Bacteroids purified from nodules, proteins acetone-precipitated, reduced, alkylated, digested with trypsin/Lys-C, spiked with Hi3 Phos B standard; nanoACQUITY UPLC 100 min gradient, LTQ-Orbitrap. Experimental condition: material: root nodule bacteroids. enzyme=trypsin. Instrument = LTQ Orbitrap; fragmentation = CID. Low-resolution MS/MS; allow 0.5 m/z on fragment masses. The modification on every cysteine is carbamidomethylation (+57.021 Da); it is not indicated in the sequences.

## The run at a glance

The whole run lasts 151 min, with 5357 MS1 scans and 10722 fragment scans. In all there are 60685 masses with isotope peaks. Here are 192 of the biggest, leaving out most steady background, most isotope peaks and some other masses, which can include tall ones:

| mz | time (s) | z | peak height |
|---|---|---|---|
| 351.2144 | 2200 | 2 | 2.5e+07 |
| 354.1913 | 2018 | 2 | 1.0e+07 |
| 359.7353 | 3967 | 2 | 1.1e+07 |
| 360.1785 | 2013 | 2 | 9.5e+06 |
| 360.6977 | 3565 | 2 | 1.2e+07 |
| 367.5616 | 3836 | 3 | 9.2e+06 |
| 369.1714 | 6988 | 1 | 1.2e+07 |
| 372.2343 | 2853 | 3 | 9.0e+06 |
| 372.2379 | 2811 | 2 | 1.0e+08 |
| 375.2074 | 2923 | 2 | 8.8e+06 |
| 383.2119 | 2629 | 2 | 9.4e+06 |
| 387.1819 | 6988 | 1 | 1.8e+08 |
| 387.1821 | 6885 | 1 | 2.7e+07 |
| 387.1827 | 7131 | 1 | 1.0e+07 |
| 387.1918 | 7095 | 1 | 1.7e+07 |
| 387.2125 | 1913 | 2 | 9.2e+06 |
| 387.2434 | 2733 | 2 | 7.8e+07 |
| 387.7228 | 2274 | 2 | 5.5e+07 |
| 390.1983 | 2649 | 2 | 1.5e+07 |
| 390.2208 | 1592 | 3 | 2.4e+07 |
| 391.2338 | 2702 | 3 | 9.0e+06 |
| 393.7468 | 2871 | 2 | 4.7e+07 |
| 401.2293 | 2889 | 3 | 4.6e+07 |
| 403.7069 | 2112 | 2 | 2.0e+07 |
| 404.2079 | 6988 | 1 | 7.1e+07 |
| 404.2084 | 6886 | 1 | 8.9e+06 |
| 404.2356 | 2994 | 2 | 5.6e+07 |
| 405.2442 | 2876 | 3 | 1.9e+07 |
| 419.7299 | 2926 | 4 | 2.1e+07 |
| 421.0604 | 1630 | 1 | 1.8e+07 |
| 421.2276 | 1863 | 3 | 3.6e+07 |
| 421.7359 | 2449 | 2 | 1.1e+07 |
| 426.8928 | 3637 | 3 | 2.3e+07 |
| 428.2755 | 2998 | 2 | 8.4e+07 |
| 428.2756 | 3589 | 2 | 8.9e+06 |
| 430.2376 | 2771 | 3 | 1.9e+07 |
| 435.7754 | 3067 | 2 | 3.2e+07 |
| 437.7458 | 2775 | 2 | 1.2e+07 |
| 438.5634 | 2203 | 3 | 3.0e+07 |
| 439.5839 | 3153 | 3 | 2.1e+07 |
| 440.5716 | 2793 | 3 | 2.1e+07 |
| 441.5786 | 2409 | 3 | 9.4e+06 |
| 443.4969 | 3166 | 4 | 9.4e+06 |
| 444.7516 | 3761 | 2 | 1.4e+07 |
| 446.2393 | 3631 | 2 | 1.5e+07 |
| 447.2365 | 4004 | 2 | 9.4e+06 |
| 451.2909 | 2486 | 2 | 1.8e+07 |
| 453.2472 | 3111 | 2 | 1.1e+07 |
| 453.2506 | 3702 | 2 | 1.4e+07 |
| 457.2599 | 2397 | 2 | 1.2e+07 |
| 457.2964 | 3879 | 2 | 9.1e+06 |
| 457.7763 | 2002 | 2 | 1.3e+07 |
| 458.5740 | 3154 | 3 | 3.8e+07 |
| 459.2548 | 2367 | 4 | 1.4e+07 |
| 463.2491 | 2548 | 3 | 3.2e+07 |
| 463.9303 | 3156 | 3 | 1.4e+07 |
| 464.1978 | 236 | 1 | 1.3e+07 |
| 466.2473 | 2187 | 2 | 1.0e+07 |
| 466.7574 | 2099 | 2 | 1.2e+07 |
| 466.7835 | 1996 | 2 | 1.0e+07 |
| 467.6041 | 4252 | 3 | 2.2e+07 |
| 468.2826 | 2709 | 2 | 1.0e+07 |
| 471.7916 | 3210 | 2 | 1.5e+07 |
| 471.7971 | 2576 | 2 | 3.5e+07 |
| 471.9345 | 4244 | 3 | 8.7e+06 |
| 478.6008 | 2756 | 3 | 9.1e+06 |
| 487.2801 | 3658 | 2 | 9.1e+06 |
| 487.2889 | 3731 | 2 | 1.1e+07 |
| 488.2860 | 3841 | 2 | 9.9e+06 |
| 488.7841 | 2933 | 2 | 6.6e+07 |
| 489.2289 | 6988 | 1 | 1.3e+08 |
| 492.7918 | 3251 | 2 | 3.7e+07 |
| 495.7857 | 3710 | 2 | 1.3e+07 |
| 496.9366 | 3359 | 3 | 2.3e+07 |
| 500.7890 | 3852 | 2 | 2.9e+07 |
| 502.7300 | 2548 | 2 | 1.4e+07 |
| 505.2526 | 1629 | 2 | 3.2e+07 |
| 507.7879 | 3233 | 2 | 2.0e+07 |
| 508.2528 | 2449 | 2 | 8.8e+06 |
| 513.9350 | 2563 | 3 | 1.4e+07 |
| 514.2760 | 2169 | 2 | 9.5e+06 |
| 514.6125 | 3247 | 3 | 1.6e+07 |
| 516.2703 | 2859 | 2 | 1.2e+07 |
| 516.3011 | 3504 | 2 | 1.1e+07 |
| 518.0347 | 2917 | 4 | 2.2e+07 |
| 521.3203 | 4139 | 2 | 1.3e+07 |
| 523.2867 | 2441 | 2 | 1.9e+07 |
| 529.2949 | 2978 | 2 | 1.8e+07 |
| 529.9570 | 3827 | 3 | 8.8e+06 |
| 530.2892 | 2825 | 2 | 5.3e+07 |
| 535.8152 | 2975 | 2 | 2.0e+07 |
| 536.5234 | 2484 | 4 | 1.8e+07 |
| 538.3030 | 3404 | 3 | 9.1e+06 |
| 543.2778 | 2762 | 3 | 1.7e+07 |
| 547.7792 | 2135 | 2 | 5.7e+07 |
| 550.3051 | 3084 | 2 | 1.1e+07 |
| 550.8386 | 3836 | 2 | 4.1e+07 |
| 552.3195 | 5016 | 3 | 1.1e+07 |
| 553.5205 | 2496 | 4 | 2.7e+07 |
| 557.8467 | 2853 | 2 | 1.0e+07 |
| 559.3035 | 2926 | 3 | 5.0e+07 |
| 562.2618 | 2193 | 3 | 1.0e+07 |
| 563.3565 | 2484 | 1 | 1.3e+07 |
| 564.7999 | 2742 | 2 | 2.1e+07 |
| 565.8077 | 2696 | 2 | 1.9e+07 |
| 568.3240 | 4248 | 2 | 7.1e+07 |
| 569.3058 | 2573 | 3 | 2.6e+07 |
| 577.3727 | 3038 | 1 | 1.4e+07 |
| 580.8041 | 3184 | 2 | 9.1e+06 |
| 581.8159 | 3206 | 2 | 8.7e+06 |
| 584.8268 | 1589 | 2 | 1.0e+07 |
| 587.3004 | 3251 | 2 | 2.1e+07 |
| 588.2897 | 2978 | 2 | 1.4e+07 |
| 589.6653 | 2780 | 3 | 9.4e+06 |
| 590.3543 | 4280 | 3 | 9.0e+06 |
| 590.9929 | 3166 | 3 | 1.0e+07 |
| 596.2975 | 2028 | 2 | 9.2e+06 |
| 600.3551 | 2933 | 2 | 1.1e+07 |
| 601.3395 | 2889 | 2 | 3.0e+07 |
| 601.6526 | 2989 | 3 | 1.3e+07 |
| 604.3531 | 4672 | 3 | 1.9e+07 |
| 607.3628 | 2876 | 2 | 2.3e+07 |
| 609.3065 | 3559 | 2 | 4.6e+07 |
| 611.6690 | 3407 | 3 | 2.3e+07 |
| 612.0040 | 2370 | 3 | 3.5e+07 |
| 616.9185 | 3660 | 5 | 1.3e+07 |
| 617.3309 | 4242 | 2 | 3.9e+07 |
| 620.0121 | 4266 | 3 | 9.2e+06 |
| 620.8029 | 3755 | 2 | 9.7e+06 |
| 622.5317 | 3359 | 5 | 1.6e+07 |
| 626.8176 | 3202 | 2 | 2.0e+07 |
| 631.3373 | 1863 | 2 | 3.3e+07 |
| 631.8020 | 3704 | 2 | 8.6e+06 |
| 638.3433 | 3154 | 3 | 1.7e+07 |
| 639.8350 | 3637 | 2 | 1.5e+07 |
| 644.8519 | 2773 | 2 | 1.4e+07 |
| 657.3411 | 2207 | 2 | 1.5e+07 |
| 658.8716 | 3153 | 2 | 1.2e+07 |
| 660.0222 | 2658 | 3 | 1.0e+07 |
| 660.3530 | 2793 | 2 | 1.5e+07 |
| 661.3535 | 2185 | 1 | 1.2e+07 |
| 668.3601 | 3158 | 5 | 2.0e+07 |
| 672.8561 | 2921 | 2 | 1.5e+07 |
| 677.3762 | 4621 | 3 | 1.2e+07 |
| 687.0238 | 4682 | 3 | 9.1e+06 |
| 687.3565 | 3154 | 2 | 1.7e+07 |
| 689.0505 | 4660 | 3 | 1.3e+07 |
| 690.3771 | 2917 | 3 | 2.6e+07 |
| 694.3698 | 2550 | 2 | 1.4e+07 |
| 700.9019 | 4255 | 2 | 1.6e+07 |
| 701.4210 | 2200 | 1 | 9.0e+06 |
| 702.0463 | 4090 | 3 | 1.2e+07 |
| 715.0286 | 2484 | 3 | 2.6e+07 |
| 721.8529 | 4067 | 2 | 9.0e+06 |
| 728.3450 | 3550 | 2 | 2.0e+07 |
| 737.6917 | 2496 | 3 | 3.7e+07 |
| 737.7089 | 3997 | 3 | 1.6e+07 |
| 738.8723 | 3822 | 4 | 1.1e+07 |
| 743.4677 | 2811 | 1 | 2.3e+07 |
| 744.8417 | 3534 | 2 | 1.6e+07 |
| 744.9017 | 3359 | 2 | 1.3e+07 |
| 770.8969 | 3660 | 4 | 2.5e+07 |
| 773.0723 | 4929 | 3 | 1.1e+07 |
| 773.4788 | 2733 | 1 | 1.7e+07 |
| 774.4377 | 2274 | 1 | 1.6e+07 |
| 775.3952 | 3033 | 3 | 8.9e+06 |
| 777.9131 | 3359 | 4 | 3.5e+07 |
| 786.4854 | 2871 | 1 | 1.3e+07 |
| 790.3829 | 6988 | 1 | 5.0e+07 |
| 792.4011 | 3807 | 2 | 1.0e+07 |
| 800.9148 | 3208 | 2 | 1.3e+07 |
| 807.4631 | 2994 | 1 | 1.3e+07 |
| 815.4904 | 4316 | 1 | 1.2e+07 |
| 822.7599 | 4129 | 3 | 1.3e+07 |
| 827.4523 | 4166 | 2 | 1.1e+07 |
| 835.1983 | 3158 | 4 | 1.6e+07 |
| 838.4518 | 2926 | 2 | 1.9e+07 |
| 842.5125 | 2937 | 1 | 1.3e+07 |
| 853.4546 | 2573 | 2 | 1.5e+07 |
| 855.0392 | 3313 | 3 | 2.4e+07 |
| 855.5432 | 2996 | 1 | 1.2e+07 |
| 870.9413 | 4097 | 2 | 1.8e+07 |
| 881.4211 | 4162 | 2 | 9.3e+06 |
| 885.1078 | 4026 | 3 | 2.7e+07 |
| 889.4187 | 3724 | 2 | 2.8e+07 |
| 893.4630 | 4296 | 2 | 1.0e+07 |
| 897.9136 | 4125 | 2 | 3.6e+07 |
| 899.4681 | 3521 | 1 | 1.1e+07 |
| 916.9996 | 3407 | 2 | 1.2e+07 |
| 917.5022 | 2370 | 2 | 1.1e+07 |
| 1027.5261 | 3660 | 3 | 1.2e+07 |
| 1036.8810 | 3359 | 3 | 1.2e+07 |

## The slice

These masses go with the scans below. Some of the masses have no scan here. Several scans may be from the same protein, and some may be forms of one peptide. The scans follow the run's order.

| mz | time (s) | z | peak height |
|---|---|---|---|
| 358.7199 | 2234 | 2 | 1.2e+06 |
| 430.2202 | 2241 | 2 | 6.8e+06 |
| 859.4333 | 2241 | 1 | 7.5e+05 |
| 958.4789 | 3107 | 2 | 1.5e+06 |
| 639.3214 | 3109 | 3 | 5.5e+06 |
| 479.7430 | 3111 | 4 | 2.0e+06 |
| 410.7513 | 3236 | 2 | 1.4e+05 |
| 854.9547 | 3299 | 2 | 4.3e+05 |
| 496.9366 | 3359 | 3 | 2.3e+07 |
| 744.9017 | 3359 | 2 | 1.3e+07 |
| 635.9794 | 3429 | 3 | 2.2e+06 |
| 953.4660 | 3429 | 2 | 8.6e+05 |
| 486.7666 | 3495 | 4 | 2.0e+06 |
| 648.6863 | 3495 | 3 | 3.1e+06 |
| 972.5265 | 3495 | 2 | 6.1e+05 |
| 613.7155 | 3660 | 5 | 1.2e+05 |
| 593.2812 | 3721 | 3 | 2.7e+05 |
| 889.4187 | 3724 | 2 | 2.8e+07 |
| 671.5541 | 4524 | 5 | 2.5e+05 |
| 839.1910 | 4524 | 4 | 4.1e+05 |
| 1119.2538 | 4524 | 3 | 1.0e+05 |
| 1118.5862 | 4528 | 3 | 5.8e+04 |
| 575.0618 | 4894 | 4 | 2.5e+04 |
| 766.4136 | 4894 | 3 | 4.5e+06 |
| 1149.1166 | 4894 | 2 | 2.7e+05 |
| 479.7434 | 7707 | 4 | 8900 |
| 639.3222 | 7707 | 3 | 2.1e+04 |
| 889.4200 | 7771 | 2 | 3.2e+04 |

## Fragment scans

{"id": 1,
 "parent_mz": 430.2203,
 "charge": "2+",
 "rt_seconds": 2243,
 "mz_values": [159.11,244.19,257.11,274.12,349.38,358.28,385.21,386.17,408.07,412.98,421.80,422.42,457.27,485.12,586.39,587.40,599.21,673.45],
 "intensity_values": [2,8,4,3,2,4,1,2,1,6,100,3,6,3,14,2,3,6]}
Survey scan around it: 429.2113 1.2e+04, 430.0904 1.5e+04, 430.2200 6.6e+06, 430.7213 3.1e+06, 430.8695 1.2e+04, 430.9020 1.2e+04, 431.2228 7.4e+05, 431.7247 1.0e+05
Ranked matches: {"WSEVNPK": 0.99}
What each peak is: y2 = 244.19, b2-NH3 = 257.11, b2 = 274.12, y3 = 358.28, b3-H2O = 385.21, b3-NH3 = 386.17, y4 = 457.27, y5 = 586.39, y5 M+1 = 587.40, b5-NH3 = 599.21, y6 = 673.45

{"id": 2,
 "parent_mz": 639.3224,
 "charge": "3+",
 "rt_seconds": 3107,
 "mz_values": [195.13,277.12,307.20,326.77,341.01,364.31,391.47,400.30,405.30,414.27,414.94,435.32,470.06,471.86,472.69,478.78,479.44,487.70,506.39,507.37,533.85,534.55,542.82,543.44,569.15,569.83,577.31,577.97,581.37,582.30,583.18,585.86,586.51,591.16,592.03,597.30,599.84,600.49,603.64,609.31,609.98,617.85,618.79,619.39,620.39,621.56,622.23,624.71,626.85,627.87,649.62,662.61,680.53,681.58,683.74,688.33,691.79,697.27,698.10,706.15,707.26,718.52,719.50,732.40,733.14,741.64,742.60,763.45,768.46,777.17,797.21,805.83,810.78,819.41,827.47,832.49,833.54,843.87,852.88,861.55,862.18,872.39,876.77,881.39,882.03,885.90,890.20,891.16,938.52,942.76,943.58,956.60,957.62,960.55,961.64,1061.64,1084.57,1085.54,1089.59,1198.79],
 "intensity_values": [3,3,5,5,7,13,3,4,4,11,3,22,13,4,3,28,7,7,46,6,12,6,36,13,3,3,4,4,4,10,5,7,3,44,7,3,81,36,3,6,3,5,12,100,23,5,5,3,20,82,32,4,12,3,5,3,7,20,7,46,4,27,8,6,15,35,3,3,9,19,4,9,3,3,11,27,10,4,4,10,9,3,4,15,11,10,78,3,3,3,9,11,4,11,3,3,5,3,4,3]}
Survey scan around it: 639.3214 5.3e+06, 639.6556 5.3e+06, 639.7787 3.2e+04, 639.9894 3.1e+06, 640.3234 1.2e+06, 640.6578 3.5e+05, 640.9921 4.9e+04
Ranked matches: {"HGTREVFEQNVLAAGCK": 0.99}
What each peak is: b2 = 195.13, y2 = 307.20, y3 = 364.31, b7++ = 414.27, y4 = 435.32, b8-H2O++ = 470.06, b8++ = 478.78, y5 = 506.39, y5 M+1 = 507.37, b9-H2O++ = 533.85, b9++ = 542.82, b5 = 581.37, b10++ = 599.84, y11++ = 618.79, y6 = 619.39, y6 M+1 = 620.39, b11++ = 649.62, b6 = 680.53, b6 M+1 = 681.58, b12++ = 706.15, y7 = 718.52, y7 M+1 = 719.50, y13++ = 733.14, b13++ = 741.64, b14++ = 777.17, b15++ = 805.83, b7 = 827.47, y8 = 832.49, y8 M+1 = 833.54, y15++ = 861.55, b16++ = 885.90, y16++ = 890.20, b8-H2O = 938.52, y9-NH3 = 943.58, b8 = 956.60, b8 M+1 = 957.62, y9 = 960.55, y9 M+1 = 961.64, b9 = 1084.57, b9 M+1 = 1085.54, y10 = 1089.59, b10 = 1198.79

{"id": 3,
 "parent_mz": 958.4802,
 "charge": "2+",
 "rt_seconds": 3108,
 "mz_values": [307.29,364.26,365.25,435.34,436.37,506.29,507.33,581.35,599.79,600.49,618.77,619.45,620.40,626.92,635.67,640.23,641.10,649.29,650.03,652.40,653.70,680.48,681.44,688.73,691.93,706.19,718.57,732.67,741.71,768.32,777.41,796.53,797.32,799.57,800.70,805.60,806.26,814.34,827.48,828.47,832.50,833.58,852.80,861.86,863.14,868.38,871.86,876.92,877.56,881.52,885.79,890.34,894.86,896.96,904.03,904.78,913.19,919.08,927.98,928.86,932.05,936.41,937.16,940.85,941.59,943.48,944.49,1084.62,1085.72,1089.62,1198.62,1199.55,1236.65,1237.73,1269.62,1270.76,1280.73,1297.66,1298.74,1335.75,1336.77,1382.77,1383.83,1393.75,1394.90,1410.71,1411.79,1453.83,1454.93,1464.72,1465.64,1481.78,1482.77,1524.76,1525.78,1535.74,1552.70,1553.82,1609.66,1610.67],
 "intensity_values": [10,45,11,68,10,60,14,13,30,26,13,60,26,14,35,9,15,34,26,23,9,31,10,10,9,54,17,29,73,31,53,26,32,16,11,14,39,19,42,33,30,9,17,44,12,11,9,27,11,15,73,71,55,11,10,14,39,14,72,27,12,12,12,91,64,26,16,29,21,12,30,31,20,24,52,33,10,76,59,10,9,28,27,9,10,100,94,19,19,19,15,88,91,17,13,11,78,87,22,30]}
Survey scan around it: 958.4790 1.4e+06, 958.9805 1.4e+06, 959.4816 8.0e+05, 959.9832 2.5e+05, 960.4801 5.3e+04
The same neutral mass as scan 2, at another charge and at about the same time. Recurring here: scan 2's y2, y3, y4, y5, y6, y7, y8 and y10.
Ranked matches: {"HGTREVFEQNVLAAGCK": 0.99}
What each peak is: y2 = 307.29, y3 = 364.26, y3 M+1 = 365.25, y4 = 435.34, y4 M+1 = 436.37, y5 = 506.29, y5 M+1 = 507.33, b5 = 581.35, b10++ = 599.79, y6 = 619.45, y6 M+1 = 620.40, a6 = 652.40, b6 = 680.48, b6 M+1 = 681.44, y7 = 718.57, b15++ = 805.60, b7 = 827.48, y8 = 832.50, y8 M+1 = 833.58, y9-NH3 = 943.48, y9-NH3 M+1 = 944.49, b9 = 1084.62, b9 M+1 = 1085.72, y10 = 1089.62, b10 = 1198.62, y11 = 1236.65, b11-NH3 = 1280.73, b11 = 1297.66, b11 M+1 = 1298.74, y12 = 1335.75, y12 M+1 = 1336.77, a12 = 1382.77, b12-NH3 = 1393.75, b12 = 1410.71, b12 M+1 = 1411.79, a13 = 1453.83, y13 = 1464.72, y13 M+1 = 1465.64, b13 = 1481.78, b13 M+1 = 1482.77, b14-NH3 = 1535.74, b14 = 1552.70, b14 M+1 = 1553.82

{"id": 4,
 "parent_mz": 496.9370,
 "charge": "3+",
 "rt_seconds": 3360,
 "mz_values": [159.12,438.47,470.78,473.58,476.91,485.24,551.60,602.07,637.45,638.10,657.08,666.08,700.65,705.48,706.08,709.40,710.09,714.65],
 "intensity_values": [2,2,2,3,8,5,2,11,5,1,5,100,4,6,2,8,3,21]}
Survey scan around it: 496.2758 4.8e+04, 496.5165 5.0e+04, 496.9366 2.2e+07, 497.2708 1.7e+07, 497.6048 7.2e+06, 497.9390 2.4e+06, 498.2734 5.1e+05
Ranked matches: {"ASGATDVIAKEIADK": 0.90}
What each peak is: b2 = 159.12, y14+++ = 473.58, y10++ = 551.60, y11++ = 602.07, y12++ = 637.45, y13-H2O++ = 657.08, y13++ = 666.08, y14++ = 709.40

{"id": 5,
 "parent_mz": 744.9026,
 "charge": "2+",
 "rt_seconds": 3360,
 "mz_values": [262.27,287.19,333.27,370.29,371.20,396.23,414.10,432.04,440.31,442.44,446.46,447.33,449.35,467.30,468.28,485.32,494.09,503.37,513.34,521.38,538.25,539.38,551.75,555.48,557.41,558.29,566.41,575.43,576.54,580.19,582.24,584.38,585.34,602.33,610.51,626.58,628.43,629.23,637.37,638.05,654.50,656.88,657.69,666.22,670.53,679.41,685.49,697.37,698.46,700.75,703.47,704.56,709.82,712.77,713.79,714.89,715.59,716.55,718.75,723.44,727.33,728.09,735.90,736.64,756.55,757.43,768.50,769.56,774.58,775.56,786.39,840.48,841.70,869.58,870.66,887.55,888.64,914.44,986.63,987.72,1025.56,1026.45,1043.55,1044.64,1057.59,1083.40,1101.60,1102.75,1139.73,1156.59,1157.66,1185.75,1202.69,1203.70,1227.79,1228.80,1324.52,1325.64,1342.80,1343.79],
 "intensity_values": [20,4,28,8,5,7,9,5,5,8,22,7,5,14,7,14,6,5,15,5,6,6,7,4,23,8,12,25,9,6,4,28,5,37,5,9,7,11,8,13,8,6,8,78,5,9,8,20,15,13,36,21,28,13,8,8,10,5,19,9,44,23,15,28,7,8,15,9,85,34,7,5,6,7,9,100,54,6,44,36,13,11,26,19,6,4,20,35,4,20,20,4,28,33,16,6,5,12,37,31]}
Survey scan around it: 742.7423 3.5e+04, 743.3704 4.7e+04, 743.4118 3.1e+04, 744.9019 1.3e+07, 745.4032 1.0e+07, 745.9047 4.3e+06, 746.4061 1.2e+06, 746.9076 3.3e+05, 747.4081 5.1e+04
Ranked matches: {"ASGATDVIAKEIADK": 0.99}
What each peak is: y2 = 262.27, b4 = 287.19, y3 = 333.27, b5-H2O = 370.29, y4 = 446.46, y4 M+1 = 447.33, b6 = 503.37, y5-H2O = 557.41, y5 = 575.43, y5 M+1 = 576.54, b7-H2O = 584.38, b7 = 602.33, y13++ = 666.22, y6-H2O = 685.49, b8-H2O = 697.37, y6 = 703.47, y6 M+1 = 704.56, precursor-H2O++ = 735.90, y7-H2O = 756.55, y7-NH3 = 757.43, b9-H2O = 768.50, b9-H2O M+1 = 769.56, y7 = 774.58, y7 M+1 = 775.56, b9 = 786.39, y8-H2O = 869.58, y8 = 887.55, y8 M+1 = 888.64, b10 = 914.44, y9 = 986.63, b11-H2O = 1025.56, b11 = 1043.55, b11 M+1 = 1044.64, y10 = 1101.60, b12-NH3 = 1139.73, b12 = 1156.59, y11-NH3 = 1185.75, y11 = 1202.69, b13 = 1227.79, b13 M+1 = 1228.80, b14-NH3 = 1325.64, b14 = 1342.80, b14 M+1 = 1343.79

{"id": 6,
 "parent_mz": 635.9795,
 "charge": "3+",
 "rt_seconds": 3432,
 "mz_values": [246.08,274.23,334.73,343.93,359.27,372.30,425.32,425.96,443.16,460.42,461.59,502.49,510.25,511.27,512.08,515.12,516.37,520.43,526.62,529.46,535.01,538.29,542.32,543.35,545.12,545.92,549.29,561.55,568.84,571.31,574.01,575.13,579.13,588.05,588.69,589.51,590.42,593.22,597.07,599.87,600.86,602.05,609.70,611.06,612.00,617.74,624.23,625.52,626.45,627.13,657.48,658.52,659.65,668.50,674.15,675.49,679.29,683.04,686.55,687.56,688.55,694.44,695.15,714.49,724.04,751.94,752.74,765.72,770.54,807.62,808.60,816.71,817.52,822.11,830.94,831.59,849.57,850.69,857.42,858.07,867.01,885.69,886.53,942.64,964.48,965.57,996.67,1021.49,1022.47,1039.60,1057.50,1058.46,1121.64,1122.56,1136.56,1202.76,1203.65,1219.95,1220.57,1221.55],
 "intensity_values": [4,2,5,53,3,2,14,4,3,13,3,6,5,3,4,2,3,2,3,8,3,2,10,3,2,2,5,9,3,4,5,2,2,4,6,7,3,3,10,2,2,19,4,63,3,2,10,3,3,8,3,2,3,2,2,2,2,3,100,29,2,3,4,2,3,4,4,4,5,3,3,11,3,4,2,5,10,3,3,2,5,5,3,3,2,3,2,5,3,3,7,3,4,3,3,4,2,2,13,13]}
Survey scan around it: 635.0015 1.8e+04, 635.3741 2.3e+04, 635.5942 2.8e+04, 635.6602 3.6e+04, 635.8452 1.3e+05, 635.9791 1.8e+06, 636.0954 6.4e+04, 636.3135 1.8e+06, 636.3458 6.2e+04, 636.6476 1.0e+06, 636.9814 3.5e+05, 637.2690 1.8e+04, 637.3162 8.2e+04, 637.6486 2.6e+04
Ranked matches: {"KDGAAVDIDGDYPETLAR": 0.99}
What each peak is: y6++ = 343.93, y3 = 359.27, b4 = 372.30, b5-H2O or y7++ = 425.32, y4 = 460.42, y4 M+1 = 461.59, b11++ = 529.46, b6 = 542.32, b6 M+1 = 543.35, y5 = 589.51, y5 M+1 = 590.42, b12-H2O++ = 602.05, b12++ = 611.06, b7 = 657.48, y6 = 686.55, y6 M+1 = 687.56, b8 = 770.54, y7 = 849.57, y7 M+1 = 850.69, b9 = 885.69, b9 M+1 = 886.53, b10 = 942.64, b11 = 1057.50, b11 M+1 = 1058.46, y10 = 1136.56, b12 = 1220.57, b12 M+1 = 1221.55

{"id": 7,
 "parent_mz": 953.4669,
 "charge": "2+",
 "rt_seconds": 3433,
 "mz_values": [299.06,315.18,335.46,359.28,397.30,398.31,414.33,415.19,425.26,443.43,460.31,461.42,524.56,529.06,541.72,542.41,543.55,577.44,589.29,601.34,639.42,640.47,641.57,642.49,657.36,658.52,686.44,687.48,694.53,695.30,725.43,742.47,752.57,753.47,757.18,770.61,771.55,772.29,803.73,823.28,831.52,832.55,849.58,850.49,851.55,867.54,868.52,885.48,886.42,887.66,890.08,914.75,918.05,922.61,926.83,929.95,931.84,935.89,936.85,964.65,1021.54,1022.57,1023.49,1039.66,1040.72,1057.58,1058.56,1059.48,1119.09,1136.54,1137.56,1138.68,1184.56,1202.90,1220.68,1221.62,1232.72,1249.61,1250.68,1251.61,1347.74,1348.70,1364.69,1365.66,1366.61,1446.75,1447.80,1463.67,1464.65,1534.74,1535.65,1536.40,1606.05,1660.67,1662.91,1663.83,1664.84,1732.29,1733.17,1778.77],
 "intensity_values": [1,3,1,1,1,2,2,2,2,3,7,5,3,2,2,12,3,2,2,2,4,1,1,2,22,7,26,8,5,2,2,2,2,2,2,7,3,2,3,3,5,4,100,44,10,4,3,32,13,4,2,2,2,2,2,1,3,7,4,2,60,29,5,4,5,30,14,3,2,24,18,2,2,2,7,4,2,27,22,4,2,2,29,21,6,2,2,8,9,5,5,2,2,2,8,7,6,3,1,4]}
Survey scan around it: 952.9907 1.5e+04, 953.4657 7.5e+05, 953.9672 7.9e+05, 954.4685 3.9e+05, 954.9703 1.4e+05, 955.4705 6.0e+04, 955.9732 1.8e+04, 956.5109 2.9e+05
The same neutral mass as scan 6, in a different charge state and at about the same time. Recurring here: scan 6's b9, b11, b12, y3, y4, y6, y7 and y10.
Ranked matches: {"KDGAAVDIDGDYPETLAR": 0.99}
What each peak is: y3 = 359.28, b5-H2O = 425.26, y4 = 460.31, b6 = 542.41, b6 M+1 = 543.55, b7-H2O = 639.42, b7 = 657.36, b7 M+1 = 658.52, y6 = 686.44, y6 M+1 = 687.48, a8 = 742.47, y7-H2O = 831.52, y7 = 849.58, y7 M+1 = 850.49, b9-H2O = 867.54, b9 = 885.48, b9 M+1 = 886.42, y9 = 1021.54, y9 M+1 = 1022.57, b11-H2O = 1039.66, b11 = 1057.58, b11 M+1 = 1058.56, y10 = 1136.54, y10 M+1 = 1137.56, b12 = 1220.68, b12 M+1 = 1221.62, y11 = 1249.61, y11 M+1 = 1250.68, y12-NH3 = 1347.74, y12-NH3 M+1 = 1348.70, y12 = 1364.69, y12 M+1 = 1365.66, y13 = 1463.67, y13 M+1 = 1464.65, y14 = 1534.74, y14 M+1 = 1535.65, y16 = 1662.91, y16 M+1 = 1663.83

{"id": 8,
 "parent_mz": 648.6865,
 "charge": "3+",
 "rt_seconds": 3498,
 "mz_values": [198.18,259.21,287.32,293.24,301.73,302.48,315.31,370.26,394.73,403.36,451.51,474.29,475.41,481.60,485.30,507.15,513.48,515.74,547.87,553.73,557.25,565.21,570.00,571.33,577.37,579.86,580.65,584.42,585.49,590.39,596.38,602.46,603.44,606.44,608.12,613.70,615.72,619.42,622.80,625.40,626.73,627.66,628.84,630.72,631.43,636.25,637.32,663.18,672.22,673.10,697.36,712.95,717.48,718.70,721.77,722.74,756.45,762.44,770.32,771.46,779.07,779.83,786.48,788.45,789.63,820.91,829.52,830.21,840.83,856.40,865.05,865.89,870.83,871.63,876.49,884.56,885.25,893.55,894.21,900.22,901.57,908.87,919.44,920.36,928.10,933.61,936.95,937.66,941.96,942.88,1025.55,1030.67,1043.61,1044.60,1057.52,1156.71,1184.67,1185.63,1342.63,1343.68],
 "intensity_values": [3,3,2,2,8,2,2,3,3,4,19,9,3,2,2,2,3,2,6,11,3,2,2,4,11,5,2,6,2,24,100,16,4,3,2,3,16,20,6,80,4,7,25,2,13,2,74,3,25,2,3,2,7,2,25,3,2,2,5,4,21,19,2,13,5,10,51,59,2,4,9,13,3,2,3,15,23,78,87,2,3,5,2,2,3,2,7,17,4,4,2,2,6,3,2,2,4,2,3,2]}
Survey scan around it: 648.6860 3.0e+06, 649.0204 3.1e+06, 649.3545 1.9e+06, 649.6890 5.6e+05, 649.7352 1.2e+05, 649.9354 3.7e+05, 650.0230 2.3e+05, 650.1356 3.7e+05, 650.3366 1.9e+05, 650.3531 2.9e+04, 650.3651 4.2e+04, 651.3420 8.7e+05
Against scan 5, this peptide measures about 455.25 Da heavier. The peaks in common include that scan's b11 and b12. Moved by the same mass, divided by the ion's charge: scan 5's y2 to 717.48 (y7 here), y3 to 788.45 (y8 here), y4 to 901.57 (y9 here), y5 to 1030.67 (y10 here), y13++ to 893.55 (y18++ here).
Ranked matches: {"ASGATDVIAKEIADKAAQGK": 0.99}
What each peak is: b3-H2O = 198.18, b5-H2O = 370.26, y4 = 403.36, y9++ = 451.51, y5 = 474.29, y5 M+1 = 475.41, y16+++ = 553.73, y17+++ = 577.37, y11++ = 579.86, y18+++ = 596.38, y6 = 602.46, y6 M+1 = 603.44, y12++ = 615.72, y19-H2O+++ or y19-NH3+++ = 619.42, y19+++ = 625.40, y13++ or b14++ = 672.22, b8-H2O = 697.36, y7 = 717.48, y14++ = 721.77, y15++ = 779.07, y8 = 788.45, y8 M+1 = 789.63, y16-H2O++ or y16-NH3++ = 820.91, y16++ = 829.52, y17++ = 865.05, y9-NH3 or y18-H2O++ = 884.56, y18++ = 893.55, y9 = 901.57, b11-H2O = 1025.55, y10 = 1030.67, b11 = 1043.61, b11 M+1 = 1044.60, b12 = 1156.71

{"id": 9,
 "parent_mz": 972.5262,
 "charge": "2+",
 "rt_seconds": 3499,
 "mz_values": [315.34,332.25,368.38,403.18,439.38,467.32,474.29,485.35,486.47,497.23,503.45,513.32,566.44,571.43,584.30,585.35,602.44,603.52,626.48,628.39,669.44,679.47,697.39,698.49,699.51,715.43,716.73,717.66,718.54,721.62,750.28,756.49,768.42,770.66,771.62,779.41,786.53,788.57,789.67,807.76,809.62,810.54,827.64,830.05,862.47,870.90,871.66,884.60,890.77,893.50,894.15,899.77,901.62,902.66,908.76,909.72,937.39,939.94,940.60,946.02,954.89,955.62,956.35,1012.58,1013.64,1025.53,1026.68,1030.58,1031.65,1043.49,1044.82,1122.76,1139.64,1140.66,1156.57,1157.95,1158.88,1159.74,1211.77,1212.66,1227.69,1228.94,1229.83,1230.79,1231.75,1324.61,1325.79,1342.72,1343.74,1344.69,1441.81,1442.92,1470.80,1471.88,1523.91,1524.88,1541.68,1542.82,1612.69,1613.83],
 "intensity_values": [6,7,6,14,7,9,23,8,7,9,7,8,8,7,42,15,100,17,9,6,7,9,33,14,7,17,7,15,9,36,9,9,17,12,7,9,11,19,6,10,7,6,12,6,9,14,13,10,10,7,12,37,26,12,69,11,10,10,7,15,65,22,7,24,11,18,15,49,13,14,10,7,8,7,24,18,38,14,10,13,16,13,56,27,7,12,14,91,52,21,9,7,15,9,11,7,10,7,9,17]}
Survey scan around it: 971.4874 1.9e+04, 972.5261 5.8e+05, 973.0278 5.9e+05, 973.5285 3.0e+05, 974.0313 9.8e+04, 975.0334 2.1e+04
The same neutral mass as scan 8, in a different charge state and at about the same time. Shared peaks include that scan's y4, y5, y7, y8, y9, y10, y14++ and y18++.
Ranked matches: {"ASGATDVIAKEIADKAAQGK": 0.99}
What each peak is: y3-NH3 = 315.34, y3 = 332.25, y4 = 403.18, y5 = 474.29, b6-H2O = 485.35, b6 = 503.45, b7-H2O or y6-H2O = 584.30, y6 or b7 = 602.44, b8-H2O = 697.39, b8-H2O M+1 = 698.49, b8 = 715.43, y7 = 717.66, y7 M+1 = 718.54, y14++ = 721.62, b9-H2O = 768.42, b9 = 786.53, y8 = 788.57, y8 M+1 = 789.67, y9-NH3 or y18-H2O++ = 884.60, y18++ = 893.50, b19++ = 899.77, y9 = 901.62, y9 M+1 = 902.66, y19++ = 937.39, y10-H2O = 1012.58, y10-H2O M+1 = 1013.64, b11-H2O = 1025.53, b11-H2O M+1 = 1026.68, y10 = 1030.58, y10 M+1 = 1031.65, b11 = 1043.49, b12-NH3 = 1139.64, b12 = 1156.57, y11 = 1158.88, y11 M+1 = 1159.74, y12-H2O = 1211.77, y12-NH3 = 1212.66, b13 = 1227.69, y12 = 1229.83, y12 M+1 = 1230.79, b14-NH3 or y13-NH3 = 1325.79, y13 or b14 = 1342.72, y14 = 1441.81, b15 = 1470.80, b15 M+1 = 1471.88, b16-H2O = 1523.91

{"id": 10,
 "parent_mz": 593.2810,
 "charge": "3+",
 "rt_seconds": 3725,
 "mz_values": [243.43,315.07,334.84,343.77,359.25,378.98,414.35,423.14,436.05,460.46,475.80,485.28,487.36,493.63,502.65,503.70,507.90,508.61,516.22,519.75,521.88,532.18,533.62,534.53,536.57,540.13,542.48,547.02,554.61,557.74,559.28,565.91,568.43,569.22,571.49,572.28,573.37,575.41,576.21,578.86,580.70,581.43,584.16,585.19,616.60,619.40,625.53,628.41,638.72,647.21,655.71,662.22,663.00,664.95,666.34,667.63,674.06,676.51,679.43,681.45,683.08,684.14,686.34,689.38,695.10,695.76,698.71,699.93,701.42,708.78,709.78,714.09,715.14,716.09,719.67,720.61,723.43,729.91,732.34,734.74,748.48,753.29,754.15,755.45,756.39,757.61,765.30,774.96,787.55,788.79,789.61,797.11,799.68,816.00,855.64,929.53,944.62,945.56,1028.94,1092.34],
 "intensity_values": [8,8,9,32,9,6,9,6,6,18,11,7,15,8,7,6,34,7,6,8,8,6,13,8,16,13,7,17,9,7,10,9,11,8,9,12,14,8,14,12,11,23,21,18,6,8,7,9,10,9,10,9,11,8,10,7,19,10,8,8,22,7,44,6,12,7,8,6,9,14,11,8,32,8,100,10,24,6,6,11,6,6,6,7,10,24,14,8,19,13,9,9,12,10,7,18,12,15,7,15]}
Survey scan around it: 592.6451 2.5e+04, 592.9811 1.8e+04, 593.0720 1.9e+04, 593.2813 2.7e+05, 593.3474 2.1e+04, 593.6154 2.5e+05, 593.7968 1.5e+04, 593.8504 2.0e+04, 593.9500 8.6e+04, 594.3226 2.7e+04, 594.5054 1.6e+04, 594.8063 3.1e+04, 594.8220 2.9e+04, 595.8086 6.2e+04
Compared with scan 6, this peptide measures about 128.10 Da lighter. The peaks in common include that scan's y3, y4, y6 and y6++. Shifted by that mass, divided by the ion's charge: scan 6's b6 to 414.35 (b5 here), b11 to 929.53 (b10 here), b12++ to 547.02 (b11++ here).
Ranked matches: {"DGAAVDIDGDYPETLAR": 0.99}
What each peak is: y6++ = 343.77, y3 = 359.25, b5 = 414.35, y4 = 460.46, b11++ = 547.02, y11++ = 625.53, y12++ = 683.08, y6 = 686.34, b10 = 929.53

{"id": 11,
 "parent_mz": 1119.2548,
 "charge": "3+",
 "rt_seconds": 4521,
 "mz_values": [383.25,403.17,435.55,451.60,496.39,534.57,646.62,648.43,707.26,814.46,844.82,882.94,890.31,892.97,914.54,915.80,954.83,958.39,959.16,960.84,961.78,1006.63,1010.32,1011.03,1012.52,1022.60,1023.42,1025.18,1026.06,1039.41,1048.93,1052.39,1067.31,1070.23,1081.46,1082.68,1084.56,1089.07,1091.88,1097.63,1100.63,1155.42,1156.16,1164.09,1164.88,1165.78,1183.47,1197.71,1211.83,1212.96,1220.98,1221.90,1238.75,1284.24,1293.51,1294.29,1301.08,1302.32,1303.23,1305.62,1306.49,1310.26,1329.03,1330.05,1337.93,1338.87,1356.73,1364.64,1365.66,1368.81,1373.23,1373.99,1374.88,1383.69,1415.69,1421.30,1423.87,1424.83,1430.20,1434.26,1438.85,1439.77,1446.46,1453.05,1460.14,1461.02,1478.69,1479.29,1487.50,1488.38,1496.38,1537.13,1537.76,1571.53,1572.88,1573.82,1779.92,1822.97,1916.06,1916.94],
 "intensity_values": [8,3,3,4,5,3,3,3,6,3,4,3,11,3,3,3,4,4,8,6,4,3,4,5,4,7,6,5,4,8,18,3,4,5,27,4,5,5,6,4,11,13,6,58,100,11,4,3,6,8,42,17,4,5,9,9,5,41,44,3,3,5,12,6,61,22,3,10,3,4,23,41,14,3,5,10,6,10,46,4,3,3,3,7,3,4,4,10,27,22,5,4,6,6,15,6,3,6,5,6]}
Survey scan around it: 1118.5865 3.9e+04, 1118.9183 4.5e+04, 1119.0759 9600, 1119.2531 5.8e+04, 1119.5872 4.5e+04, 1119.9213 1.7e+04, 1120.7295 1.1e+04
Ranked matches: {"LPAVDIAAYIPGEKHGTREVFEQNVLAAGCK with an M+2 precursor": 0.35, "LPAVDIAAYIPGEKHGTREVFEQ(deam)NVLAAGCK with an M+1 precursor": 0.35, "LPAVDIAAYIPGEKHGTREVFEQN(deam)VLAAGCK with an M+1 precursor": 0.30}
Either deamidation, or the instrument picked a heavier isotope.
What each peak is (best match): b5 = 496.39, y16++ = 890.31, b9 = 914.54, y17++ = 958.39, y18++ = 1022.60, y29+++ = 1048.93, y21-H2O++ or y21-NH3++ = 1155.42, y21++ = 1164.09, b22++ = 1197.71, y22++ = 1220.98, y23++ = 1302.32, y24-H2O++ or y24-NH3++ = 1329.03, y24++ = 1337.93, y25-NH3++ or y25-H2O++ = 1364.64, y25++ = 1373.23, b26++ = 1424.83, y26++ = 1430.20, b14 = 1438.85, b14 M+1 = 1439.77, y27++ = 1487.50, y17 = 1916.06, y17 M+1 = 1916.94

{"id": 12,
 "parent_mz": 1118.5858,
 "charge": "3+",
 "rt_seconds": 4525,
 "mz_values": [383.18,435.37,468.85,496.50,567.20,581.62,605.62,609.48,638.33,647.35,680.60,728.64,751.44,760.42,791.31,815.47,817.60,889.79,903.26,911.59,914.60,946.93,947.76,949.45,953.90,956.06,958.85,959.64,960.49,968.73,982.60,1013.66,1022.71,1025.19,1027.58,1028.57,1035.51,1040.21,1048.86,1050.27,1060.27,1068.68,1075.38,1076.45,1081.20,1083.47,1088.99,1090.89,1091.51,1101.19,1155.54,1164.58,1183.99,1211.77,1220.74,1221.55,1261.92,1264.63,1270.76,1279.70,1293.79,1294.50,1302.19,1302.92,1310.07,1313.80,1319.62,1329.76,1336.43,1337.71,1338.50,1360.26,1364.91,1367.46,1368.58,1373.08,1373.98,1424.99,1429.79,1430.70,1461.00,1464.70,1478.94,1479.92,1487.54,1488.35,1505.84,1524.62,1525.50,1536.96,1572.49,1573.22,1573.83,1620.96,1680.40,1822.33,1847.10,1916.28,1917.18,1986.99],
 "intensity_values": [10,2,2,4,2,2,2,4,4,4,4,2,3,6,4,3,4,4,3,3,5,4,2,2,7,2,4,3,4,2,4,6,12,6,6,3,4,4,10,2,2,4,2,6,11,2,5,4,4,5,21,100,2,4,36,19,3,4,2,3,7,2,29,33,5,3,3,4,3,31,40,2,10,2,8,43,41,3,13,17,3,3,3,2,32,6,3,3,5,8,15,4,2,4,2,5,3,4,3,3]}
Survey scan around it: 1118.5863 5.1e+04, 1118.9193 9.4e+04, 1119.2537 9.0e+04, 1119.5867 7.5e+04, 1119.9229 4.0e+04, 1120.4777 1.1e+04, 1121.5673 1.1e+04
Compared with scan 2, the neutral mass is about 1437.79 Da heavier. The peaks in common include scan 2's y4 and y9. Shifted by that mass, divided by the ion's charge: that scan's b11++ to 1368.58 (b25++ here), b12++ to 1424.99 (b26++ here), y11++ to 1337.71 (y24++ here).
Ranked matches: {"LPAVDIAAYIPGEKHGTREVFEQNVLAAGCK": 0.99}
What each peak is: y4 = 435.37, b6 = 609.48, b8 = 751.44, b9 = 914.60, y9 = 960.49, y18++ = 1022.71, b10 = 1027.58, b10 M+1 = 1028.57, y29+++ = 1048.86, y30+++ = 1081.20, y21-NH3++ or y21-H2O++ = 1155.54, y21++ = 1164.58, y22++ = 1220.74, y23++ = 1302.19, y24++ = 1337.71, b25++ = 1368.58, y25++ = 1373.08, b26++ = 1424.99, y26++ = 1429.79, y13 = 1464.70, y27++ = 1487.54, y28++ = 1536.96, y29++ = 1572.49

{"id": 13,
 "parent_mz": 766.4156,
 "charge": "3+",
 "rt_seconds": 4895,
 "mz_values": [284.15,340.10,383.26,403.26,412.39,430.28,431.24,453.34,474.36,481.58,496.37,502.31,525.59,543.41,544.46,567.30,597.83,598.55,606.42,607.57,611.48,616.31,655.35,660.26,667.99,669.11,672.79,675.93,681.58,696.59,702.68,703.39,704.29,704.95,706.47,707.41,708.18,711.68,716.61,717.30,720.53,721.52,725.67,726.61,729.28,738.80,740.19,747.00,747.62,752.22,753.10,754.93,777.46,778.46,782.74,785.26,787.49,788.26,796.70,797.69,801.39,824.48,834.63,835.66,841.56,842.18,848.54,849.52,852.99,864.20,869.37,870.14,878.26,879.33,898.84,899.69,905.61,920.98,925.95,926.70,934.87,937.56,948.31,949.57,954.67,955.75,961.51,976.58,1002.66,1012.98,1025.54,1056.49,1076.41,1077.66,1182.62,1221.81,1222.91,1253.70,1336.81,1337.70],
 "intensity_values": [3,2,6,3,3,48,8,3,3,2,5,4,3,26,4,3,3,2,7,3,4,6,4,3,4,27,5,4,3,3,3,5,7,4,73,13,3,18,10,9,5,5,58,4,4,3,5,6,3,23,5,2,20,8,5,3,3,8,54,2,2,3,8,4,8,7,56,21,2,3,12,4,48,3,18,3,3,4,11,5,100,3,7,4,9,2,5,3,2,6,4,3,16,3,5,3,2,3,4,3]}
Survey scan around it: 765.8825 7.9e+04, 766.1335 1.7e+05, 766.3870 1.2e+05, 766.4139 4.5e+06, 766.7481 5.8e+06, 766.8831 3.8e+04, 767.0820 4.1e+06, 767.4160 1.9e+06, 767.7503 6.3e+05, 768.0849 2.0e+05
Ranked matches: {"WSEVNPKLPAVDIAAYIPGEK": 0.99}
What each peak is: b3 = 403.26, y4 = 430.28, y4 M+1 = 431.24, b4 = 502.31, y5 = 543.41, y5 M+1 = 544.46, b11++ = 611.48, b5 = 616.31, b12++ = 669.11, y6 = 706.47, y6 M+1 = 707.41, b13-H2O++ = 716.61, b13++ = 725.67, b14-H2O++ = 752.22, y7 = 777.46, y7 M+1 = 778.46, b15++ = 796.70, b7-NH3 = 824.48, y8 = 848.54, y8 M+1 = 849.52, b16-H2O++ or b16-NH3++ = 869.37, b16++ = 878.26, y17++ = 898.84, b17++ = 934.87, b8-NH3 = 937.56, b8 = 954.67, b8 M+1 = 955.75, b20++ = 1076.41, b11 = 1221.81, b11 M+1 = 1222.91, b12 = 1336.81, b12 M+1 = 1337.70

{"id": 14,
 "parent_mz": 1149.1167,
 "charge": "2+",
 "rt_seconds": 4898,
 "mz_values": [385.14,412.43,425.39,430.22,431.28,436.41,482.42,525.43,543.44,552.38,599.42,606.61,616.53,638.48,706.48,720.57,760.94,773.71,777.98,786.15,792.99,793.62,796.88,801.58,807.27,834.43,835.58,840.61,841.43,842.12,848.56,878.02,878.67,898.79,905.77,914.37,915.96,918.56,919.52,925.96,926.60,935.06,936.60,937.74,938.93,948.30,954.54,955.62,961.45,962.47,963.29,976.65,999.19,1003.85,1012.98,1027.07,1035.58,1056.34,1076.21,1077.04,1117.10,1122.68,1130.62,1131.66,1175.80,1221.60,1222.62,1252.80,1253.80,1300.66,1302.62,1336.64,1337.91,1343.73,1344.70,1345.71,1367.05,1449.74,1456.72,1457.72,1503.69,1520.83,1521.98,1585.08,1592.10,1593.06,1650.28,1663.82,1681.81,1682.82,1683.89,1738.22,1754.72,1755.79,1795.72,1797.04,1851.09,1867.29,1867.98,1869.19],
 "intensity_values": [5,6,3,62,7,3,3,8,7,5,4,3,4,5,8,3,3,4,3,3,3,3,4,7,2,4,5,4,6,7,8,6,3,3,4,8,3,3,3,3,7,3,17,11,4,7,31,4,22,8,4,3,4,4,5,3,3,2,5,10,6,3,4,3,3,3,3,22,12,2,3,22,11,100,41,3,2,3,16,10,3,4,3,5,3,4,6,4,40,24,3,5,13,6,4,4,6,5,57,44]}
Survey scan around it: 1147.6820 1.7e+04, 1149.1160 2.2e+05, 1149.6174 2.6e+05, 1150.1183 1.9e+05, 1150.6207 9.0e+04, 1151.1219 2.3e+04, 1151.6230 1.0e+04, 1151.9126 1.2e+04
The same neutral mass as scan 13, in a different charge state and at about the same time. Shared peaks include scan 13's b8, b11, b12, y4, y5, y6 and y8.
Ranked matches: {"WSEVNPKLPAVDIAAYIPGEK": 0.99}
What each peak is: b3-H2O = 385.14, y4 = 430.22, y4 M+1 = 431.28, y5 = 543.44, y6 = 706.48, b7 = 841.43, y8 = 848.56, a8 = 926.60, b8-H2O = 936.60, b8-H2O M+1 = 937.74, b8 = 954.54, b8 M+1 = 955.62, y9 = 961.45, y9 M+1 = 962.47, b10 = 1122.68, b11 = 1221.60, b12 = 1336.64, y13 = 1343.73, y13 M+1 = 1344.70, b13 = 1449.74, y14 = 1456.72, y14 M+1 = 1457.72, b14-NH3 = 1503.69, b14 = 1520.83, b14 M+1 = 1521.98, y16 = 1681.81, y16 M+1 = 1682.82, b16 = 1754.72, b16 M+1 = 1755.79, b17-NH3 = 1851.09, b17 = 1867.98

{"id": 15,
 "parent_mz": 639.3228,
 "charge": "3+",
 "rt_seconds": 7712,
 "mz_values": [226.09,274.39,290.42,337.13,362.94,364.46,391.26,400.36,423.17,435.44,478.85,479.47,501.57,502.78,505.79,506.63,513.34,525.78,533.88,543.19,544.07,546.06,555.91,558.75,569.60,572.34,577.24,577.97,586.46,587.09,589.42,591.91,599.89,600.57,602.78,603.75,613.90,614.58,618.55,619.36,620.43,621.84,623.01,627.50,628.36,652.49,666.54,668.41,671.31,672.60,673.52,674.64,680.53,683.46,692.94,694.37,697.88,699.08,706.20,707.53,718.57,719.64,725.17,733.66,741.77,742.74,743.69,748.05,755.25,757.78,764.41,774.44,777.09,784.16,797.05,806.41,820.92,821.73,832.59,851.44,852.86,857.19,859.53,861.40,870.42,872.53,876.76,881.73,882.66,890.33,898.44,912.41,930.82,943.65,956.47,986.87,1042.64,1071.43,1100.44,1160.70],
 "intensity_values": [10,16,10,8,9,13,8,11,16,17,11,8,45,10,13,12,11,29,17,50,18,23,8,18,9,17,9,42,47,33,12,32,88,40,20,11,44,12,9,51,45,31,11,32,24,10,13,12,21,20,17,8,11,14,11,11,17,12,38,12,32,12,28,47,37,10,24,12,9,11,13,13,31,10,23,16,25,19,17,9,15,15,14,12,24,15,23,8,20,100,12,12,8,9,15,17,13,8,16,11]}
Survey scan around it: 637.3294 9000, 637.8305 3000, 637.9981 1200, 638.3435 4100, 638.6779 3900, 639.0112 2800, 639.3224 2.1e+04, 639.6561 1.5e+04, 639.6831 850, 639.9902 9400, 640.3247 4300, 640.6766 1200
Same neutral mass as scan 3, in a different charge state, but 77 min later. The peaks in common include scan 3's b10++, y6 and y7.
Ranked matches: {"HGTREVFEQNVLAAGCK": 0.99}
What each peak is: b8++ = 478.85, b9++ = 543.19, b10++ = 599.89, y6 = 619.36, y12++ = 668.41, b12++ = 706.20, y7 = 718.57, y7 M+1 = 719.64, b13++ = 741.77, b14++ = 777.09, y15++ = 861.40, y16-NH3++ = 881.73, y16++ = 890.33, b8 = 956.47

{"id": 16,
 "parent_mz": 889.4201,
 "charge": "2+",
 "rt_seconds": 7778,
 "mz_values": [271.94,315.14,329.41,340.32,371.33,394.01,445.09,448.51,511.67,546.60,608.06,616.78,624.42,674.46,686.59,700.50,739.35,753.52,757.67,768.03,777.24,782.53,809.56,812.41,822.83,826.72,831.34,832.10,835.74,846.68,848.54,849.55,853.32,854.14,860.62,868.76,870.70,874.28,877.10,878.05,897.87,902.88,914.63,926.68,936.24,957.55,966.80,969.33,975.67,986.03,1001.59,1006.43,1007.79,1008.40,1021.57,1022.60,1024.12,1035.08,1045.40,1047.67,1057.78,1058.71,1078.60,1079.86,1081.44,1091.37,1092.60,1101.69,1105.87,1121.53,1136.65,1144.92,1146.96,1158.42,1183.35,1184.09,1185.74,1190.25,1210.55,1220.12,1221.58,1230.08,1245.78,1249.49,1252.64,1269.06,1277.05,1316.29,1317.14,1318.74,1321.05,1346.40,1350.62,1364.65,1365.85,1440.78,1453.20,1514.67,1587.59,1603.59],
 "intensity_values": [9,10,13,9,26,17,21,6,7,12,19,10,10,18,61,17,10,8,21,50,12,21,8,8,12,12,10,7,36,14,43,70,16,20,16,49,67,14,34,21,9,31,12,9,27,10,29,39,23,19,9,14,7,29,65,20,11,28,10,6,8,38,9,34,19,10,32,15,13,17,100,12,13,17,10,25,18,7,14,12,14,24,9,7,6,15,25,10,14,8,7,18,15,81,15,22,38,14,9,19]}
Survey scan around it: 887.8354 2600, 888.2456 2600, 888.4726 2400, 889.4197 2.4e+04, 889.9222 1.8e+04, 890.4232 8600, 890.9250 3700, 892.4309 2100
Compared with scan 6, the neutral mass is about 128.09 Da lighter. Recurring here: scan 6's y6, y7 and y10. Moved by the same mass: scan 6's b12 to 1092.60 (b11 here).
Ranked matches: {"DGAAVDIDGDYPETLAR": 0.99}
What each peak is: b4 = 315.14, y9++ = 511.67, b7-H2O = 624.42, y6 = 686.59, b8-H2O = 739.35, y14++ = 768.03, y7 = 849.55, y9 = 1021.57, y9 M+1 = 1022.60, b11 = 1092.60, y10 = 1136.65, b13 = 1318.74, y12 = 1364.65, b15-H2O = 1514.67

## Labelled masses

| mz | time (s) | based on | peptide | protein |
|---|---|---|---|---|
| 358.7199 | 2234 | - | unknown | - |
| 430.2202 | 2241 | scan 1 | WSEVNPK | Phosphonate ABC transporter substrate-binding protein (A0A444HUQ4) |
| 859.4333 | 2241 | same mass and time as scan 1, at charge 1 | WSEVNPK | Phosphonate ABC transporter substrate-binding protein (A0A444HUQ4) |
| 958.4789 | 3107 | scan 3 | HGTREVFEQNVLAAGCK | Phosphonate ABC transporter substrate-binding protein (A0A444HUQ4) |
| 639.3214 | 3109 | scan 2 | HGTREVFEQNVLAAGCK | Phosphonate ABC transporter substrate-binding protein (A0A444HUQ4) |
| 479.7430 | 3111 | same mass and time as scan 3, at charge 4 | HGTREVFEQNVLAAGCK | Phosphonate ABC transporter substrate-binding protein (A0A444HUQ4) |
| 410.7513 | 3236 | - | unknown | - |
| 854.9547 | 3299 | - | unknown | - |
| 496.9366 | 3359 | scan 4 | ASGATDVIAKEIADK | Phosphonate ABC transporter substrate-binding protein (A0A444HUQ4) |
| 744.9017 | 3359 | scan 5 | ASGATDVIAKEIADK | Phosphonate ABC transporter substrate-binding protein (A0A444HUQ4) |
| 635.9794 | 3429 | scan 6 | KDGAAVDIDGDYPETLAR | Phosphonate ABC transporter substrate-binding protein (A0A444HUQ4) |
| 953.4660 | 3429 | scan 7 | KDGAAVDIDGDYPETLAR | Phosphonate ABC transporter substrate-binding protein (A0A444HUQ4) |
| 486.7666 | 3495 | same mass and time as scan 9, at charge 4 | ASGATDVIAKEIADKAAQGK | Phosphonate ABC transporter substrate-binding protein (A0A444HUQ4) |
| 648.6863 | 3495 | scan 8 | ASGATDVIAKEIADKAAQGK | Phosphonate ABC transporter substrate-binding protein (A0A444HUQ4) |
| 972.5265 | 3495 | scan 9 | ASGATDVIAKEIADKAAQGK | Phosphonate ABC transporter substrate-binding protein (A0A444HUQ4) |
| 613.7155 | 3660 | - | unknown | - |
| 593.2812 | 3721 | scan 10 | DGAAVDIDGDYPETLAR | Phosphonate ABC transporter substrate-binding protein (A0A444HUQ4) |
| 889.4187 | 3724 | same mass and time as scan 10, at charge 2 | DGAAVDIDGDYPETLAR | Phosphonate ABC transporter substrate-binding protein (A0A444HUQ4) |
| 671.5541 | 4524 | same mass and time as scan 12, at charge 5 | LPAVDIAAYIPGEKHGTREVFEQNVLAAGCK | Phosphonate ABC transporter substrate-binding protein (A0A444HUQ4) |
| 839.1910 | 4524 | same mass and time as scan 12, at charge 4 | LPAVDIAAYIPGEKHGTREVFEQNVLAAGCK | Phosphonate ABC transporter substrate-binding protein (A0A444HUQ4) |
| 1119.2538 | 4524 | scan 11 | LPAVDIAAYIPGEKHGTREVFEQNVLAAGCK with an M+2 precursor (uncertain) | Phosphonate ABC transporter substrate-binding protein (A0A444HUQ4) |
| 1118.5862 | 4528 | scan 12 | LPAVDIAAYIPGEKHGTREVFEQNVLAAGCK | Phosphonate ABC transporter substrate-binding protein (A0A444HUQ4) |
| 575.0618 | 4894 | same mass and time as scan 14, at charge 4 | WSEVNPKLPAVDIAAYIPGEK | Phosphonate ABC transporter substrate-binding protein (A0A444HUQ4) |
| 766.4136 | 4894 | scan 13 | WSEVNPKLPAVDIAAYIPGEK | Phosphonate ABC transporter substrate-binding protein (A0A444HUQ4) |
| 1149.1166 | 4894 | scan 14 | WSEVNPKLPAVDIAAYIPGEK | Phosphonate ABC transporter substrate-binding protein (A0A444HUQ4) |
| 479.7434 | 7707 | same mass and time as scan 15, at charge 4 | HGTREVFEQNVLAAGCK | Phosphonate ABC transporter substrate-binding protein (A0A444HUQ4) |
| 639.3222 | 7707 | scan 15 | HGTREVFEQNVLAAGCK | Phosphonate ABC transporter substrate-binding protein (A0A444HUQ4) |
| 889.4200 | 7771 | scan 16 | DGAAVDIDGDYPETLAR | Phosphonate ABC transporter substrate-binding protein (A0A444HUQ4) |

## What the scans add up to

- Scans 1, 2, 3, 4, 5, 6, 7, 8, 9, 10, 11, 12, 13, 14, 15 and 16: 8 peptides of Phosphonate ABC transporter substrate-binding protein (GUK36_26135, A0A444HUQ4). These scans cover residues 154-211 and 218-235 of its 344 residues.